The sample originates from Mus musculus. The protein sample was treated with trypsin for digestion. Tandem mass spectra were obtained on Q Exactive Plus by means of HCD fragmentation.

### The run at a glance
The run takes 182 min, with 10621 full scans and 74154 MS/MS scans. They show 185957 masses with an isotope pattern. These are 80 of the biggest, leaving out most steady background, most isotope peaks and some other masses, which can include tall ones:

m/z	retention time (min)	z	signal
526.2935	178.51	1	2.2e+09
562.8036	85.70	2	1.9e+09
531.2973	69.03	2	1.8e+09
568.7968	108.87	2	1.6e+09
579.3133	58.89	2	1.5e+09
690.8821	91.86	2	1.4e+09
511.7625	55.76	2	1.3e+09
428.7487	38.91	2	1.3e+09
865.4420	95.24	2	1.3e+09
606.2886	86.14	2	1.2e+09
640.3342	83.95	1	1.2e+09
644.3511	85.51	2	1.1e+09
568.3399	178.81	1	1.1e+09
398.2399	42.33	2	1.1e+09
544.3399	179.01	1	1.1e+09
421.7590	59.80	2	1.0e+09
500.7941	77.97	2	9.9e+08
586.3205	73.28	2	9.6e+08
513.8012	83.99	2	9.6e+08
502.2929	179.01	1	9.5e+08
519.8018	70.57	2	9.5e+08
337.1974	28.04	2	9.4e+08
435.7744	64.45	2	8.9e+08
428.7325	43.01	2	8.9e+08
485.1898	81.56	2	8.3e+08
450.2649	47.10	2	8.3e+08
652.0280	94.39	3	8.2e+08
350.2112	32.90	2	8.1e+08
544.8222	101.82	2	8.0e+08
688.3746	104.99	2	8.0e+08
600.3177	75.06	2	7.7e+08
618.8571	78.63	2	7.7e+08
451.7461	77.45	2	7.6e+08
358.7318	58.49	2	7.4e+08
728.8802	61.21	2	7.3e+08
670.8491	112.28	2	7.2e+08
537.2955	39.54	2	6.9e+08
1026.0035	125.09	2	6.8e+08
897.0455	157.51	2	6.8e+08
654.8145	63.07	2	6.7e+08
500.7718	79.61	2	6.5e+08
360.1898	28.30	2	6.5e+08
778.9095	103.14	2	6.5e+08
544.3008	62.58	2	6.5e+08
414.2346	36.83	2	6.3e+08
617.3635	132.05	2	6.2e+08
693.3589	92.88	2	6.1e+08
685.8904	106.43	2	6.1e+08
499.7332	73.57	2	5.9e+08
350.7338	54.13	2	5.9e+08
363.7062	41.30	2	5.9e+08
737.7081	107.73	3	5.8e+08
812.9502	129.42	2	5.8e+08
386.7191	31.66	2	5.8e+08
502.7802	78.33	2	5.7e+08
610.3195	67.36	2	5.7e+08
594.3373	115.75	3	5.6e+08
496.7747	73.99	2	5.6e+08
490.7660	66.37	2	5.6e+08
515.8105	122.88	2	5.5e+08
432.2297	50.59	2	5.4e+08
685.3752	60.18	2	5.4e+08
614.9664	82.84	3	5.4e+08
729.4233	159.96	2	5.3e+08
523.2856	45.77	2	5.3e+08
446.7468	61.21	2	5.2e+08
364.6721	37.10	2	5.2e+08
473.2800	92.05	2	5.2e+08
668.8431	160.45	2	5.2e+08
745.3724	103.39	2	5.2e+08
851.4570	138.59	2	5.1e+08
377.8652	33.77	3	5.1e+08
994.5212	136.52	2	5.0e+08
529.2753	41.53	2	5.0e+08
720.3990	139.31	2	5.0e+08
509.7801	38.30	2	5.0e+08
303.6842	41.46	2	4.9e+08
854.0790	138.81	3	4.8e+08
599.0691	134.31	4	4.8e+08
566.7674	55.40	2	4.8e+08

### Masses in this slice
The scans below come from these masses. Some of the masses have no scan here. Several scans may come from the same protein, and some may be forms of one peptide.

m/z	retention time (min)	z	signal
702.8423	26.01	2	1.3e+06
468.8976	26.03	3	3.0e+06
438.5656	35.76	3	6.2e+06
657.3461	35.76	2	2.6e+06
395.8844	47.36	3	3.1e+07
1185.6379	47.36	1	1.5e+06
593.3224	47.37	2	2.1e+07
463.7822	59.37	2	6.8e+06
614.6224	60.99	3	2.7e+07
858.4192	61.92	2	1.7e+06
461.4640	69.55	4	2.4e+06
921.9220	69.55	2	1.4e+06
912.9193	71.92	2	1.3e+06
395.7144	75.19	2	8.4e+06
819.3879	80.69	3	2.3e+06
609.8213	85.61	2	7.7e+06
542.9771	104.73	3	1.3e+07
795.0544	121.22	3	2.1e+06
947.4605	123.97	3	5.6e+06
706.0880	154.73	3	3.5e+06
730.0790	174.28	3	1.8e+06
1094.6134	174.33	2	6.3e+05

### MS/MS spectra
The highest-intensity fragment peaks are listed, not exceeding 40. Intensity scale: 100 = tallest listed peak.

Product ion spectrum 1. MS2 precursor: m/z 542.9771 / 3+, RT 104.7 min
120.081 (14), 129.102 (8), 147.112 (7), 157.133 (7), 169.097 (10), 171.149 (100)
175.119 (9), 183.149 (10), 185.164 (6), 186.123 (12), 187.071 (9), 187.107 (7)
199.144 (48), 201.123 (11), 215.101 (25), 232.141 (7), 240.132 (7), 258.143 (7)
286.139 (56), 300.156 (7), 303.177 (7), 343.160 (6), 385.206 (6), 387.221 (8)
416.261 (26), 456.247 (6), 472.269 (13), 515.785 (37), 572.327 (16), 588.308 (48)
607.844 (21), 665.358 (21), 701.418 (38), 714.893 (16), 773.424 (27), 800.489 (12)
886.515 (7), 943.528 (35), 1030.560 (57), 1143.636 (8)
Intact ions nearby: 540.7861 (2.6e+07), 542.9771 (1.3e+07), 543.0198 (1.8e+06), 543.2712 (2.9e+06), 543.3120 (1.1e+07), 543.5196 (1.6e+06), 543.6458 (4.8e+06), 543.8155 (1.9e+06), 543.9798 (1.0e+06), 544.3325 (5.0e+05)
Ion assignments: a2 at 171.15; y10 at 1030.56; int. VDA at 286.14; b2 at 199.14; y6 at 588.31; y10^2+ at 515.79; y9 at 943.53; y7 at 773.42; y4 at 416.26; int. VD at 215.10; y12^2+ at 607.84; y13^2+ at 665.36; y11^2+ at 572.33; y14^2+ at 714.89; y9^2+ at 472.27; int. LS at 201.12; y1 at 175.12; int. DA at 187.07; y11 at 1143.64; y8 at 886.52; int. LSG at 258.14; int. DAL at 300.16; int. LSG-H2O at 240.13; int. VD-CO at 187.11; y2 at 232.14; y3 at 303.18; int. VVDA at 385.21
Likeliest peptide: VVVDALSGLK[+57.0215]GDLAGR [0.75]
Protein: Creatine kinase U-type, mitochondrial (Ckmt1, P30275), if the peptide is right

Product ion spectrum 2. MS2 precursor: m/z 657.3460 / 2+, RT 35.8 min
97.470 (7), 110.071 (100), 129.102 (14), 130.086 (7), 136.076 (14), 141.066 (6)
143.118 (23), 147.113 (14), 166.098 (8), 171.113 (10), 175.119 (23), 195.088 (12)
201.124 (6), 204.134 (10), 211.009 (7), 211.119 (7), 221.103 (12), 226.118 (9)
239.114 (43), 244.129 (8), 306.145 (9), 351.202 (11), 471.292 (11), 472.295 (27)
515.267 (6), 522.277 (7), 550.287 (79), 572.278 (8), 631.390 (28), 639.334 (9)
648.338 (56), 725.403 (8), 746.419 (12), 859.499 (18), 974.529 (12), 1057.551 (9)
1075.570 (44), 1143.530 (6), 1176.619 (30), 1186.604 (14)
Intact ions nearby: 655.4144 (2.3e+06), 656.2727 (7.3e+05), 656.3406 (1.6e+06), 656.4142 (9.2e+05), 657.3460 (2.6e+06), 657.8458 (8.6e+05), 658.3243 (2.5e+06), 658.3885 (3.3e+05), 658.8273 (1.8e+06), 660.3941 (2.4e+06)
Ion assignments: imm(H) at 110.07; parent-H2O^2+ at 648.34; y9 at 1075.57; b2 at 239.11; y10 at 1176.62; y5 at 631.39; y1 at 175.12; y7 at 859.50; b2-H2O at 221.10; y6 at 746.42; y8 at 974.53; y9-H2O at 1057.55; a2 at 211.12
Likeliest peptide: HTTDLDASK[+57.0215]IR [0.70]
Protein: Creatine kinase U-type, mitochondrial (Ckmt1, P30275), if the peptide is right

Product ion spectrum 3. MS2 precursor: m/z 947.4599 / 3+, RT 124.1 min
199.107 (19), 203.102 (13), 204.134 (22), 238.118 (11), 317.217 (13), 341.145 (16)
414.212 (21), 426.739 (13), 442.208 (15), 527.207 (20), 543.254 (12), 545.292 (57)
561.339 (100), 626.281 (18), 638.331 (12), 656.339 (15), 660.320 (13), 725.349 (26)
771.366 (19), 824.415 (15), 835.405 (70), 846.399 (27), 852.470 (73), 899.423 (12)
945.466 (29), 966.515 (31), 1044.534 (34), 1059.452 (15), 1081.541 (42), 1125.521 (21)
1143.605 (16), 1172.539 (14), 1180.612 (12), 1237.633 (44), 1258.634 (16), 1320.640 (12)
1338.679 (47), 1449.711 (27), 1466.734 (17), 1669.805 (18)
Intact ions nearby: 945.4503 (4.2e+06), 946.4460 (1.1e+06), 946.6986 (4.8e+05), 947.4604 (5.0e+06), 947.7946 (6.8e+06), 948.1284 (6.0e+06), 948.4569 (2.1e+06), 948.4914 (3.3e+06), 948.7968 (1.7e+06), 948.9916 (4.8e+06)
Ion assignments: none
Likeliest peptide: no reliable match

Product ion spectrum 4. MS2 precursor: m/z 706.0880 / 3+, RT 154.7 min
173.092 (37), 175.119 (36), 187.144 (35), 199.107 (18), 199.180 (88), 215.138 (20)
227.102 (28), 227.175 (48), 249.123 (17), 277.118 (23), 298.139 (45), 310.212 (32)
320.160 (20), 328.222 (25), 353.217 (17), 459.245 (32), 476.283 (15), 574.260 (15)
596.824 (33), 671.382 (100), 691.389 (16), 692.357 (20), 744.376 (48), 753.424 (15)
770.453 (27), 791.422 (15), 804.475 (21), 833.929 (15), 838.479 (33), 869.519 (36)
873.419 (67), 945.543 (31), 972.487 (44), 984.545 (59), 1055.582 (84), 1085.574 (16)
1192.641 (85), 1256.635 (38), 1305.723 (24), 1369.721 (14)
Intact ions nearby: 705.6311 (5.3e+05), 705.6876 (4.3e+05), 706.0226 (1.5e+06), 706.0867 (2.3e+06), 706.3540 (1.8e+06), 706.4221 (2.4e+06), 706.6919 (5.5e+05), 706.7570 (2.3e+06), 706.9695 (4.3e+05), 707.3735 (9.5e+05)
Ion assignments: y6 at 671.38; a2 at 199.18; y11 at 1192.64; y10 at 1055.58; y9 at 984.55; b2 at 227.18; int. AT at 173.09; y1 at 175.12; y8 at 869.52; int. LT-CO at 187.14; y16^2+ at 838.48; y11^2+ at 596.82; b3-H2O at 310.21; y18^2+ at 945.54; y7 at 770.45; b3 at 328.22; y12 at 1305.72; int. LT at 215.14; y14^2+ at 753.42
Likeliest peptide: LLTLGLSLLHADVVPNATIR [0.99]
Protein: Phosphatidylinositol 4-kinase alpha (Pi4ka, E9Q3L2)

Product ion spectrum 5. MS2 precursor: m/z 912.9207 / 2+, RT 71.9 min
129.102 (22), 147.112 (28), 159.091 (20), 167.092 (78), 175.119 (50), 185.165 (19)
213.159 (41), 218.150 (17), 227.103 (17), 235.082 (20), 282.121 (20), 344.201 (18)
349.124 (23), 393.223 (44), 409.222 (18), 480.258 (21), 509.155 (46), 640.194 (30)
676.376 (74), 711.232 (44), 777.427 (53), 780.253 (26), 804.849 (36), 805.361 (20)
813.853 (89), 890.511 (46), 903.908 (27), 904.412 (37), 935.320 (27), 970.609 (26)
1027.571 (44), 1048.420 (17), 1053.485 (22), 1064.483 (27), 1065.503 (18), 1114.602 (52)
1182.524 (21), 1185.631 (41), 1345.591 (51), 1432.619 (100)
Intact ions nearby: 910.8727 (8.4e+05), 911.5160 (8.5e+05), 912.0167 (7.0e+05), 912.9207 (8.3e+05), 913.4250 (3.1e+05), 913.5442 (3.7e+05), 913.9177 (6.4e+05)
Ion assignments: y6 at 676.38; y7 at 777.43; y10 at 1114.60; y1 at 175.12; y8 at 890.51; b4 at 509.16; y9 at 1027.57; b6 at 711.23; y11 at 1185.63; parent-NH3^2+ at 904.41; b5 at 640.19; parent-H2O^2+ at 903.91; b8 at 935.32; b7-H2O at 780.25; b3 at 349.12; b2 at 235.08; y3 at 409.22; b9 at 1048.42
Likeliest peptide: HN[-17.0265]NC[+57.0215]MASHLTPAVYAR [0.60] / HNN[-17.0265]C[+57.0215]MASHLTPAVYAR [0.15]
Protein: Creatine kinase U-type, mitochondrial (Ckmt1, P30275), if the peptide is right

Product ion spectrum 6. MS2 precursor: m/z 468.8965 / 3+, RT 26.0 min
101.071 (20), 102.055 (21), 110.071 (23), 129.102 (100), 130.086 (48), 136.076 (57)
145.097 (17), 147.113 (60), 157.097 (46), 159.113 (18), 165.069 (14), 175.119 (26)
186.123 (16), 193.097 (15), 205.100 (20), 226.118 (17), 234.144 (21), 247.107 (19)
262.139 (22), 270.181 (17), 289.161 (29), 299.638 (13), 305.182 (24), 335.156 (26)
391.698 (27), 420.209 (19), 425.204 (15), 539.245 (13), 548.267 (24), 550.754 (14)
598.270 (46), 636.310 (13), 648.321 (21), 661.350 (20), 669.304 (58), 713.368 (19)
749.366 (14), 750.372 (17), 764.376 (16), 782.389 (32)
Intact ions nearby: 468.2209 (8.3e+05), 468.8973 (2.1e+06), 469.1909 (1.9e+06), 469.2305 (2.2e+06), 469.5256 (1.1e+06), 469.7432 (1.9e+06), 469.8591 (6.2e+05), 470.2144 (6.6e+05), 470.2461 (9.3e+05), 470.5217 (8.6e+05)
Ion assignments: y1-H2O at 129.10; y1 at 147.11; y1-NH3 at 130.09; y3 at 305.18; imm(H) at 110.07; y2 at 234.14; y6 at 648.32; a2 at 205.10; y4 at 420.21; y7 at 749.37; b9^2+ at 550.75
Likeliest peptide: TMKH[+57.0215]TTDLDASK [0.40] / TMK[+57.0215]HTTDLDASK [0.25] / [+57.0215]-TMKHTTDLDASK [0.10]
Protein: Creatine kinase U-type, mitochondrial (Ckmt1, P30275), if the peptide is right

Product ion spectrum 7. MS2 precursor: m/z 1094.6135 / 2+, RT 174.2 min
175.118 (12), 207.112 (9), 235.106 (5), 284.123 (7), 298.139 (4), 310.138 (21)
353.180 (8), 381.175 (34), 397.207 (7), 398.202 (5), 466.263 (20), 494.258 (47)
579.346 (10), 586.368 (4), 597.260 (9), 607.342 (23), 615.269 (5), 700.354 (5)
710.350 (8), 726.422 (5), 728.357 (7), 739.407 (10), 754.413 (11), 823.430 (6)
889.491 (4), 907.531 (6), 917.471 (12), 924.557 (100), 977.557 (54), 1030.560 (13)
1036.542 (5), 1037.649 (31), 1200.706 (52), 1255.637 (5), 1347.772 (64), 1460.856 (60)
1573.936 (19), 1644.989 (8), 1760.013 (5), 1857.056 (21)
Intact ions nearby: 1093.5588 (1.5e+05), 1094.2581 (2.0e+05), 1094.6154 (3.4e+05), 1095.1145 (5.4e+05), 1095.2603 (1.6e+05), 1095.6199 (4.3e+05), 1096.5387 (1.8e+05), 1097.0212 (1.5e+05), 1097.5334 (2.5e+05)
Ion assignments: y8 at 924.56; y11 at 1347.77; y12 at 1460.86; y17^2+ at 977.56; y10 at 1200.71; int. PPDAI at 494.26; int. PPDA at 381.18; y9 at 1037.65; int. PPDAIL at 607.34; y16 at 1857.06; int. PPD at 310.14; y13 at 1573.94; y1 at 175.12; a2 at 207.11; b6-H2O at 597.26; y14 at 1644.99; b7-H2O at 710.35; int. PDA at 284.12; b7 at 728.36; int. PDAI at 397.21; b8-H2O at 823.43; y8-NH3 at 907.53; y15 at 1760.01; b2 at 235.11; b6 at 615.27; y5 at 586.37
Likeliest peptide: SFPPDAILFYIPQIVQALR [0.99]
Protein: Phosphatidylinositol 4-kinase alpha (Pi4ka, E9Q3L2)

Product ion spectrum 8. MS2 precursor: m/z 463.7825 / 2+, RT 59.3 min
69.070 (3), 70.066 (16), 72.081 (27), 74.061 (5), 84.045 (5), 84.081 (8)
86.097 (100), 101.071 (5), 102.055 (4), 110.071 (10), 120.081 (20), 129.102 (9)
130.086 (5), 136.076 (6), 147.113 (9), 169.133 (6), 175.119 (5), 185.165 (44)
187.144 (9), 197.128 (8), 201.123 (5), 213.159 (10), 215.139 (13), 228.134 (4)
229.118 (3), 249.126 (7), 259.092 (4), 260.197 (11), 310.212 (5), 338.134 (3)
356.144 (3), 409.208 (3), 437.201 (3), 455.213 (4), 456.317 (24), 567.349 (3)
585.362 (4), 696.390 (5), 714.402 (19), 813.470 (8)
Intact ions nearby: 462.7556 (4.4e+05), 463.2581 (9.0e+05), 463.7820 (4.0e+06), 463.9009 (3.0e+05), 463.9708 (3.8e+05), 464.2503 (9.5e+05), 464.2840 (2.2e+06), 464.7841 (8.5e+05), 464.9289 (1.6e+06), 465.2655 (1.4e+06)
Ion assignments: imm(L/I) at 86.10; a2 at 185.17; imm(V) at 72.08; y4 at 456.32; y6 at 714.40; imm(P) at 70.07; y2 at 260.20; b2 at 213.16; y1-H2O at 129.10; y1 at 147.11; y7 at 813.47; imm(K-NH3) at 84.08; int. PV at 197.13; int. PV-CO at 169.13; imm(E-H2O) at 84.05; int. PVL at 310.21; y1-NH3 at 130.09; int. VE-CO at 201.12; y6-H2O at 696.39; int. VEEP at 455.21; y5 at 585.36; int. EE at 259.09; imm(E) at 102.06; int. EEP at 356.14; int. VE at 229.12; y5-H2O at 567.35; int. EEP-H2O at 338.13
Likeliest peptide: IVEEPVLK [0.99]
Protein: Phosphatidylinositol 4-kinase alpha (Pi4ka, E9Q3L2)

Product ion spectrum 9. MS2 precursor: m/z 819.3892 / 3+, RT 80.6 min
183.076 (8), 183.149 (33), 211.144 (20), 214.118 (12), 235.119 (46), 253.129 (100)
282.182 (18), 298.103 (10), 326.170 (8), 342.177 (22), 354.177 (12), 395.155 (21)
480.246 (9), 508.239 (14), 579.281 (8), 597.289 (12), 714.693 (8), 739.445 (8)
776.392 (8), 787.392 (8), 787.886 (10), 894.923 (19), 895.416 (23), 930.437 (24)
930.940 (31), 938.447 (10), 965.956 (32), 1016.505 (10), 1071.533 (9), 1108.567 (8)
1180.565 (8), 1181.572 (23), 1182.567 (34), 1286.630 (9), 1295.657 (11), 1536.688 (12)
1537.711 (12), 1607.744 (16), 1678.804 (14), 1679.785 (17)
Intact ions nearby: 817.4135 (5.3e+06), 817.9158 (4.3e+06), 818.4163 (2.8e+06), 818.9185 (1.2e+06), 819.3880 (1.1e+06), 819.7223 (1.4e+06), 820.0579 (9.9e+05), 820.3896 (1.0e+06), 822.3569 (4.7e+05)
Ion assignments: y2 at 253.13; y2-H2O at 235.12; y18^2+ at 965.96; y17^2+ M+1 at 930.94; y17^2+ at 930.44; b4-H2O at 395.16; y16^2+ at 894.92; int. PLA at 282.18; b5-H2O at 508.24; y3 at 354.18; b6 at 597.29; b3-H2O at 298.10; y11 at 1286.63; b2-H2O at 183.08; int. DPL at 326.17; b6-H2O at 579.28; y7 at 776.39
Likeliest peptide: EADPLAASEASQPRPC[+57.0215]PPEVTPH [0.90]
Protein: Phosphatidylinositol 4-kinase alpha (Pi4ka, E9Q3L2)

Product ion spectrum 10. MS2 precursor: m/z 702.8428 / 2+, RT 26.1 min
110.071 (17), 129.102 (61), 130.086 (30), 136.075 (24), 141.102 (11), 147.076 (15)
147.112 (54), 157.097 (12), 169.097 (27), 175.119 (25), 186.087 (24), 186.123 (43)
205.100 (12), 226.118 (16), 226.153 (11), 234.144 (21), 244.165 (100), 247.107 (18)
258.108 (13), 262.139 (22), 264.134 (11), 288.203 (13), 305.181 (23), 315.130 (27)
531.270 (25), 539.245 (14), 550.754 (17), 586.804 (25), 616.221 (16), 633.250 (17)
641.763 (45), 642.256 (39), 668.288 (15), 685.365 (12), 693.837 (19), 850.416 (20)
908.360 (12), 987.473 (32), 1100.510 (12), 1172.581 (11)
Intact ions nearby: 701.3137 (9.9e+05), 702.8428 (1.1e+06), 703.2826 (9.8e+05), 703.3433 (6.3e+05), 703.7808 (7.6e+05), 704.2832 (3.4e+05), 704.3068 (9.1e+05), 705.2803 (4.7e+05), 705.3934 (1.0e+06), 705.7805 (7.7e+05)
Ion assignments: y1-H2O at 129.10; y1 at 147.11; y9 at 987.47; y1-NH3 at 130.09; y10^2+ at 586.80; y3 at 305.18; y2 at 234.14; y8 at 850.42; parent-H2O^2+ at 693.84; imm(H) at 110.07; b9^2+ at 550.75; b9 at 1100.51; a2 at 205.10; y10 at 1172.58
Likeliest peptide: TMK[+57.0215]HTTDLDASK [0.70]
Protein: Creatine kinase U-type, mitochondrial (Ckmt1, P30275), if the peptide is right

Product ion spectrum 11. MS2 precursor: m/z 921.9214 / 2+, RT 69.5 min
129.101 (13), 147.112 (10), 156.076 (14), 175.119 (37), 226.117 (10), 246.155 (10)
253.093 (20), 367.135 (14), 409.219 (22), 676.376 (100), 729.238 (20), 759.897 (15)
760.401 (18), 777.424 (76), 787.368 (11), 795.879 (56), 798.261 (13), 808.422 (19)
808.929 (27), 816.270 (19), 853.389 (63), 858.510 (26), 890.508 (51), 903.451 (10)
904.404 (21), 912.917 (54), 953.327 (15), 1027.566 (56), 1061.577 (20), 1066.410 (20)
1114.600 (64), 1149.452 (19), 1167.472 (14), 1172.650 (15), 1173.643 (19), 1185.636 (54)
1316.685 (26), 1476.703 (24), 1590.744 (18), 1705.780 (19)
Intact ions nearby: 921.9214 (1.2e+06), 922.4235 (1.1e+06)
Ion assignments: y6 at 676.38; y7 at 777.42; y10 at 1114.60; y15^2+ at 853.39; y14^2+ at 795.88; y9 at 1027.57; y11 at 1185.64; parent-H2O^2+ at 912.92; y8 at 890.51; y1 at 175.12; y12 at 1316.69; y13 at 1476.70; y3 at 409.22; b9 at 1066.41; b2 at 253.09; b6 at 729.24; y15 at 1705.78; b7 at 816.27; b10-H2O at 1149.45; y14 at 1590.74; y7-NH3 at 760.40; b8 at 953.33; b3 at 367.14; b10 at 1167.47; b7-H2O at 798.26; y14-NH3^2+ at 787.37; y2 at 246.16
Likeliest peptide: HN[+0.9840]NC[+57.0215]MASHLTPAVYAR [0.99]
Protein: Creatine kinase U-type, mitochondrial (Ckmt1, P30275)

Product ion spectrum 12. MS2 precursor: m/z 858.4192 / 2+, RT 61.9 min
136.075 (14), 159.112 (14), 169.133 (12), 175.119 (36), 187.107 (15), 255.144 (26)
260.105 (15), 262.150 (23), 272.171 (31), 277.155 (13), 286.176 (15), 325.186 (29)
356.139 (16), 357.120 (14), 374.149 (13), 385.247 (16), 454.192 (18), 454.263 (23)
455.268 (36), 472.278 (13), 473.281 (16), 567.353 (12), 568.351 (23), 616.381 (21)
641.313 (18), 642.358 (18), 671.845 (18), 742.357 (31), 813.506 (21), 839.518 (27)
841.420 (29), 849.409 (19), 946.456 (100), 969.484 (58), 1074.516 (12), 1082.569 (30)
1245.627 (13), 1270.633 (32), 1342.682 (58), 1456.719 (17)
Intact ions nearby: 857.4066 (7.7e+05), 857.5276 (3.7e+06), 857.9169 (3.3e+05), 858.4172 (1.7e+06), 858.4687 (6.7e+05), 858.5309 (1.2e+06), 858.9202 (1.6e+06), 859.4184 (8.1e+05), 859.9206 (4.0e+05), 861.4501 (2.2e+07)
Ion assignments: y11 at 1342.68; y8 at 969.48; y1 at 175.12; y6 at 742.36; y9 at 1082.57; y7 at 841.42; parent-H2O^2+ at 849.41; y5 at 641.31; y11^2+ at 671.85; y12 at 1456.72; b3-H2O at 356.14; b2 at 260.11; b3-NH3 at 357.12; imm(Y) at 136.08; y10 at 1245.63; b3 at 374.15; int. YI at 277.16
Likeliest peptide: QMNPYIQVTSHQNR [0.99]
Protein: Ubiquitin-like modifier-activating enzyme 1 (Uba1, Q02053)

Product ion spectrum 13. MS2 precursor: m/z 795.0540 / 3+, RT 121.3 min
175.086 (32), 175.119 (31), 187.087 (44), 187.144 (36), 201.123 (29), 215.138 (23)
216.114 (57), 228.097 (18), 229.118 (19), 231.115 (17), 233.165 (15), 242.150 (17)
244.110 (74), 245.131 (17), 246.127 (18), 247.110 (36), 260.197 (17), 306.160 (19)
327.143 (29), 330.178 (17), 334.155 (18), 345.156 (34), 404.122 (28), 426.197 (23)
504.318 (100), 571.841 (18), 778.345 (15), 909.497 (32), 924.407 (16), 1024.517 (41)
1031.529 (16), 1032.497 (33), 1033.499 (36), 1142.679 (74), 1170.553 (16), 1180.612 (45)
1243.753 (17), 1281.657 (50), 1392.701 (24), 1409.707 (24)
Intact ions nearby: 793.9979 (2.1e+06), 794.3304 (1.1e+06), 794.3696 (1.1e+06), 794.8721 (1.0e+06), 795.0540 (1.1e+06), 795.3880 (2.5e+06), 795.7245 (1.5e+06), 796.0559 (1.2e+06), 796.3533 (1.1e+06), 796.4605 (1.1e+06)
Ion assignments: y4 at 504.32; b2 at 244.11; a2 at 216.11; y12 at 1281.66; y11 at 1180.61; y9 at 1024.52; int. TL-CO at 187.14; b3 at 345.16; y8 at 909.50; b3-H2O at 327.14; int. LD-CO at 201.12; int. DQC[+57.0215] at 404.12; y13-NH3 at 1392.70; y13 at 1409.71; int. TL at 215.14; int. VDNP at 426.20; int. LD at 229.12; y2 at 260.20; int. IQ at 242.15
Likeliest peptide: GWTLDQC[+57.0215]IQTGVDNPGHPFIK [0.90]
Protein: Creatine kinase U-type, mitochondrial (Ckmt1, P30275)

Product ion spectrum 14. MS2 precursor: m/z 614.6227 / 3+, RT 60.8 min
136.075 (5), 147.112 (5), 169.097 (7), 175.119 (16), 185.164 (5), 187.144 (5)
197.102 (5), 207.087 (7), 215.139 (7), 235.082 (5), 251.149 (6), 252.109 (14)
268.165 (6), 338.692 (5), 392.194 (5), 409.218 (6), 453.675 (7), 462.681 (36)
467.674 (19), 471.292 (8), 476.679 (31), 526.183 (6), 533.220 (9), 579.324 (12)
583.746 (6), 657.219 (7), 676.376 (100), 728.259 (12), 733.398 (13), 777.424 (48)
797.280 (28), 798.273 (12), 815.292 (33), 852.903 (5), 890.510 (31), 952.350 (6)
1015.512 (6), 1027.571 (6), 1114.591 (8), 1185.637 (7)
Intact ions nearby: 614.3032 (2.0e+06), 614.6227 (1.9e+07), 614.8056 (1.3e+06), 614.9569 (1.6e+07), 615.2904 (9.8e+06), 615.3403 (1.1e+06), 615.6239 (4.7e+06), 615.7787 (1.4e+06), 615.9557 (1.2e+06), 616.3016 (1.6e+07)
Against scan 11, this peptide measures about 0.98 Da lighter. Shared peaks include that scan's y1, y3, y6, y7, y8, y9, y10 and y11. Shifted by that mass, divided by the ion's charge: scan 11's b2 to 252.11, b6 to 728.26, b7 to 815.29, b8 to 952.35, y15^2+ to 852.90.
Ion assignments: y6 at 676.38; y7 at 777.42; b7 at 815.29; b8^2+ at 476.68; y8 at 890.51; b7-H2O at 797.28; b8-H2O^2+ at 467.67; y1 at 175.12; b2 at 252.11; b7-NH3 at 798.27; b6 at 728.26; y5 at 579.32; b9^2+ at 533.22; y10 at 1114.59; int. LT at 215.14; int. PA at 169.10; b5 at 657.22; y11 at 1185.64; y3 at 409.22; b10^2+ at 583.75; b4 at 526.18; y9 at 1027.57; b8 at 952.35; int. HL at 251.15; int. PAV at 268.17; int. LT-CO at 187.14; y6^2+ at 338.69; y15^2+ at 852.90; imm(Y) at 136.08; b2-NH3 at 235.08; y3-NH3 at 392.19
Likeliest peptide: HNNC[+57.0215]MASHLTPAVYAR [0.99]
Protein: Creatine kinase U-type, mitochondrial (Ckmt1, P30275)

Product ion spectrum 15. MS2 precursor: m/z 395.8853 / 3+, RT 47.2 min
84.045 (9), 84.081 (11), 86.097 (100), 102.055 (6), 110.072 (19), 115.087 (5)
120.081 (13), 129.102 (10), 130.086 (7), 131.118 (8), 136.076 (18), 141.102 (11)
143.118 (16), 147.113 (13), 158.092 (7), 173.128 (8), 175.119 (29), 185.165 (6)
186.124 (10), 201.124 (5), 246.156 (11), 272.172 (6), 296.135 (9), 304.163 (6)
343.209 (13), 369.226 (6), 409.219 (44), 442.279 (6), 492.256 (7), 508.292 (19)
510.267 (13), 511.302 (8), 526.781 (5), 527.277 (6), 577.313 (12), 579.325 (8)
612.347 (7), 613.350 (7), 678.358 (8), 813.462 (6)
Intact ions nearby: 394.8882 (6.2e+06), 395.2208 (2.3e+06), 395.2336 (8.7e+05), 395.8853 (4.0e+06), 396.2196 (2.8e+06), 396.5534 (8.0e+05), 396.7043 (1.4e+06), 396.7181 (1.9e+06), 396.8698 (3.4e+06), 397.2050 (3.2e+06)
Compared with scan 14, this peptide measures about 656.21 Da lighter. Recurring here: that scan's y1 and y5. Shifted by that mass: that scan's b8 to 296.14 (b3 here).
Ion assignments: imm(L/I) at 86.10; b4 at 409.22; y1 at 175.12; y4 at 508.29; imm(H) at 110.07; imm(Y) at 136.08; b5 at 510.27; y2 at 246.16; b3 at 296.14; y5 at 579.33; b7 at 678.36; b5-H2O at 492.26; y1-NH3 at 158.09; b6^2+ at 304.16
Likeliest peptide: ASHLTPAVYAR [0.99]
Protein: Creatine kinase U-type, mitochondrial (Ckmt1, P30275)

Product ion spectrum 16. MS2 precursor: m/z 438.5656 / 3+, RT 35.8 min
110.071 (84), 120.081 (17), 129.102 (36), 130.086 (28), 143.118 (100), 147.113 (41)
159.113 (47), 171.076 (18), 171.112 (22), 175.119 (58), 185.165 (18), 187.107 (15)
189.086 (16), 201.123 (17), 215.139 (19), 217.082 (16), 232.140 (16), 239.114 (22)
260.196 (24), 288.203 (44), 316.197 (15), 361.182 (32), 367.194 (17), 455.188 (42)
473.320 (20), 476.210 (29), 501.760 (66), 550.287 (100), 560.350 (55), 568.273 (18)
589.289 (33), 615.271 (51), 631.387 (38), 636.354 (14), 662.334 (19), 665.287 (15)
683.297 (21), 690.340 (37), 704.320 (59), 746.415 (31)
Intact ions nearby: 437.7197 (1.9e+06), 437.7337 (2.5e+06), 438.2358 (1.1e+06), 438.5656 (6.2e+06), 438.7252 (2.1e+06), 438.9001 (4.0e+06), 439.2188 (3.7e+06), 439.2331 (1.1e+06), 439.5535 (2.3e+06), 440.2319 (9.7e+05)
Ion assignments: imm(H) at 110.07; y1 at 175.12; y4 at 560.35; y2 at 288.20; b4 at 455.19; y5 at 631.39; y6 at 746.42; b2 at 239.11; b6 at 683.30; y3 at 473.32; b5 at 568.27; b6-H2O at 665.29; y5^2+ at 316.20
Likeliest peptide: HTTDLDASK[+57.0215]IR [0.90]
Protein: Creatine kinase U-type, mitochondrial (Ckmt1, P30275)

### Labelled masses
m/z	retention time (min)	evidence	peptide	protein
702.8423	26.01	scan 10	TMK[+57.0215]HTTDLDASK (uncertain)	Ckmt1, if the peptide is right
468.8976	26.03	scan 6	TMKH[+57.0215]TTDLDASK (only a guess)	Ckmt1, if the peptide is right
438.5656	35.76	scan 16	HTTDLDASK[+57.0215]IR	Ckmt1
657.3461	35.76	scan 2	HTTDLDASK[+57.0215]IR (uncertain)	Ckmt1, if the peptide is right
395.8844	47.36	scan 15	ASHLTPAVYAR	Ckmt1
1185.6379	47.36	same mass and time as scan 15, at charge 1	ASHLTPAVYAR	Ckmt1
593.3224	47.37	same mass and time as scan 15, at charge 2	ASHLTPAVYAR	Ckmt1
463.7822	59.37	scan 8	IVEEPVLK	Pi4ka
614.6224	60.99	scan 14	HNNC[+57.0215]MASHLTPAVYAR	Ckmt1
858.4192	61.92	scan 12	QMNPYIQVTSHQNR	Uba1
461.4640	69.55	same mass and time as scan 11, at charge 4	HN[+0.9840]NC[+57.0215]MASHLTPAVYAR	Ckmt1
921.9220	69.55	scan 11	HN[+0.9840]NC[+57.0215]MASHLTPAVYAR	Ckmt1
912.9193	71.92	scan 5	HN[-17.0265]NC[+57.0215]MASHLTPAVYAR (uncertain)	Ckmt1, if the peptide is right
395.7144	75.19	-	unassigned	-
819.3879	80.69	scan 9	EADPLAASEASQPRPC[+57.0215]PPEVTPH	Pi4ka
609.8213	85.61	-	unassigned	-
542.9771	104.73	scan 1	VVVDALSGLK[+57.0215]GDLAGR (uncertain)	Ckmt1, if the peptide is right
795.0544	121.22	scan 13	GWTLDQC[+57.0215]IQTGVDNPGHPFIK	Ckmt1
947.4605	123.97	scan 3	unassigned	-
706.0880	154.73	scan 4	LLTLGLSLLHADVVPNATIR	Pi4ka
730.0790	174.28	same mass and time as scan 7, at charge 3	SFPPDAILFYIPQIVQALR	Pi4ka
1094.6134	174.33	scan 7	SFPPDAILFYIPQIVQALR	Pi4ka

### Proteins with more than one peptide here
- Scans 4, 7, 8 and 9: 4 peptides of Phosphatidylinositol 4-kinase alpha (Pi4ka, E9Q3L2). These scans cover residues 342-349, 1276-1298, 1355-1374 and 1647-1665 of its 2105 residues.
- Scans 11, 13, 14, 15 and 16: 4 peptides of Creatine kinase U-type, mitochondrial (Ckmt1, P30275). These scans cover residues 60-75, 84-104 and 141-151 of its 418 residues. Scans 1, 2, 5, 6 and 10 may belong here too.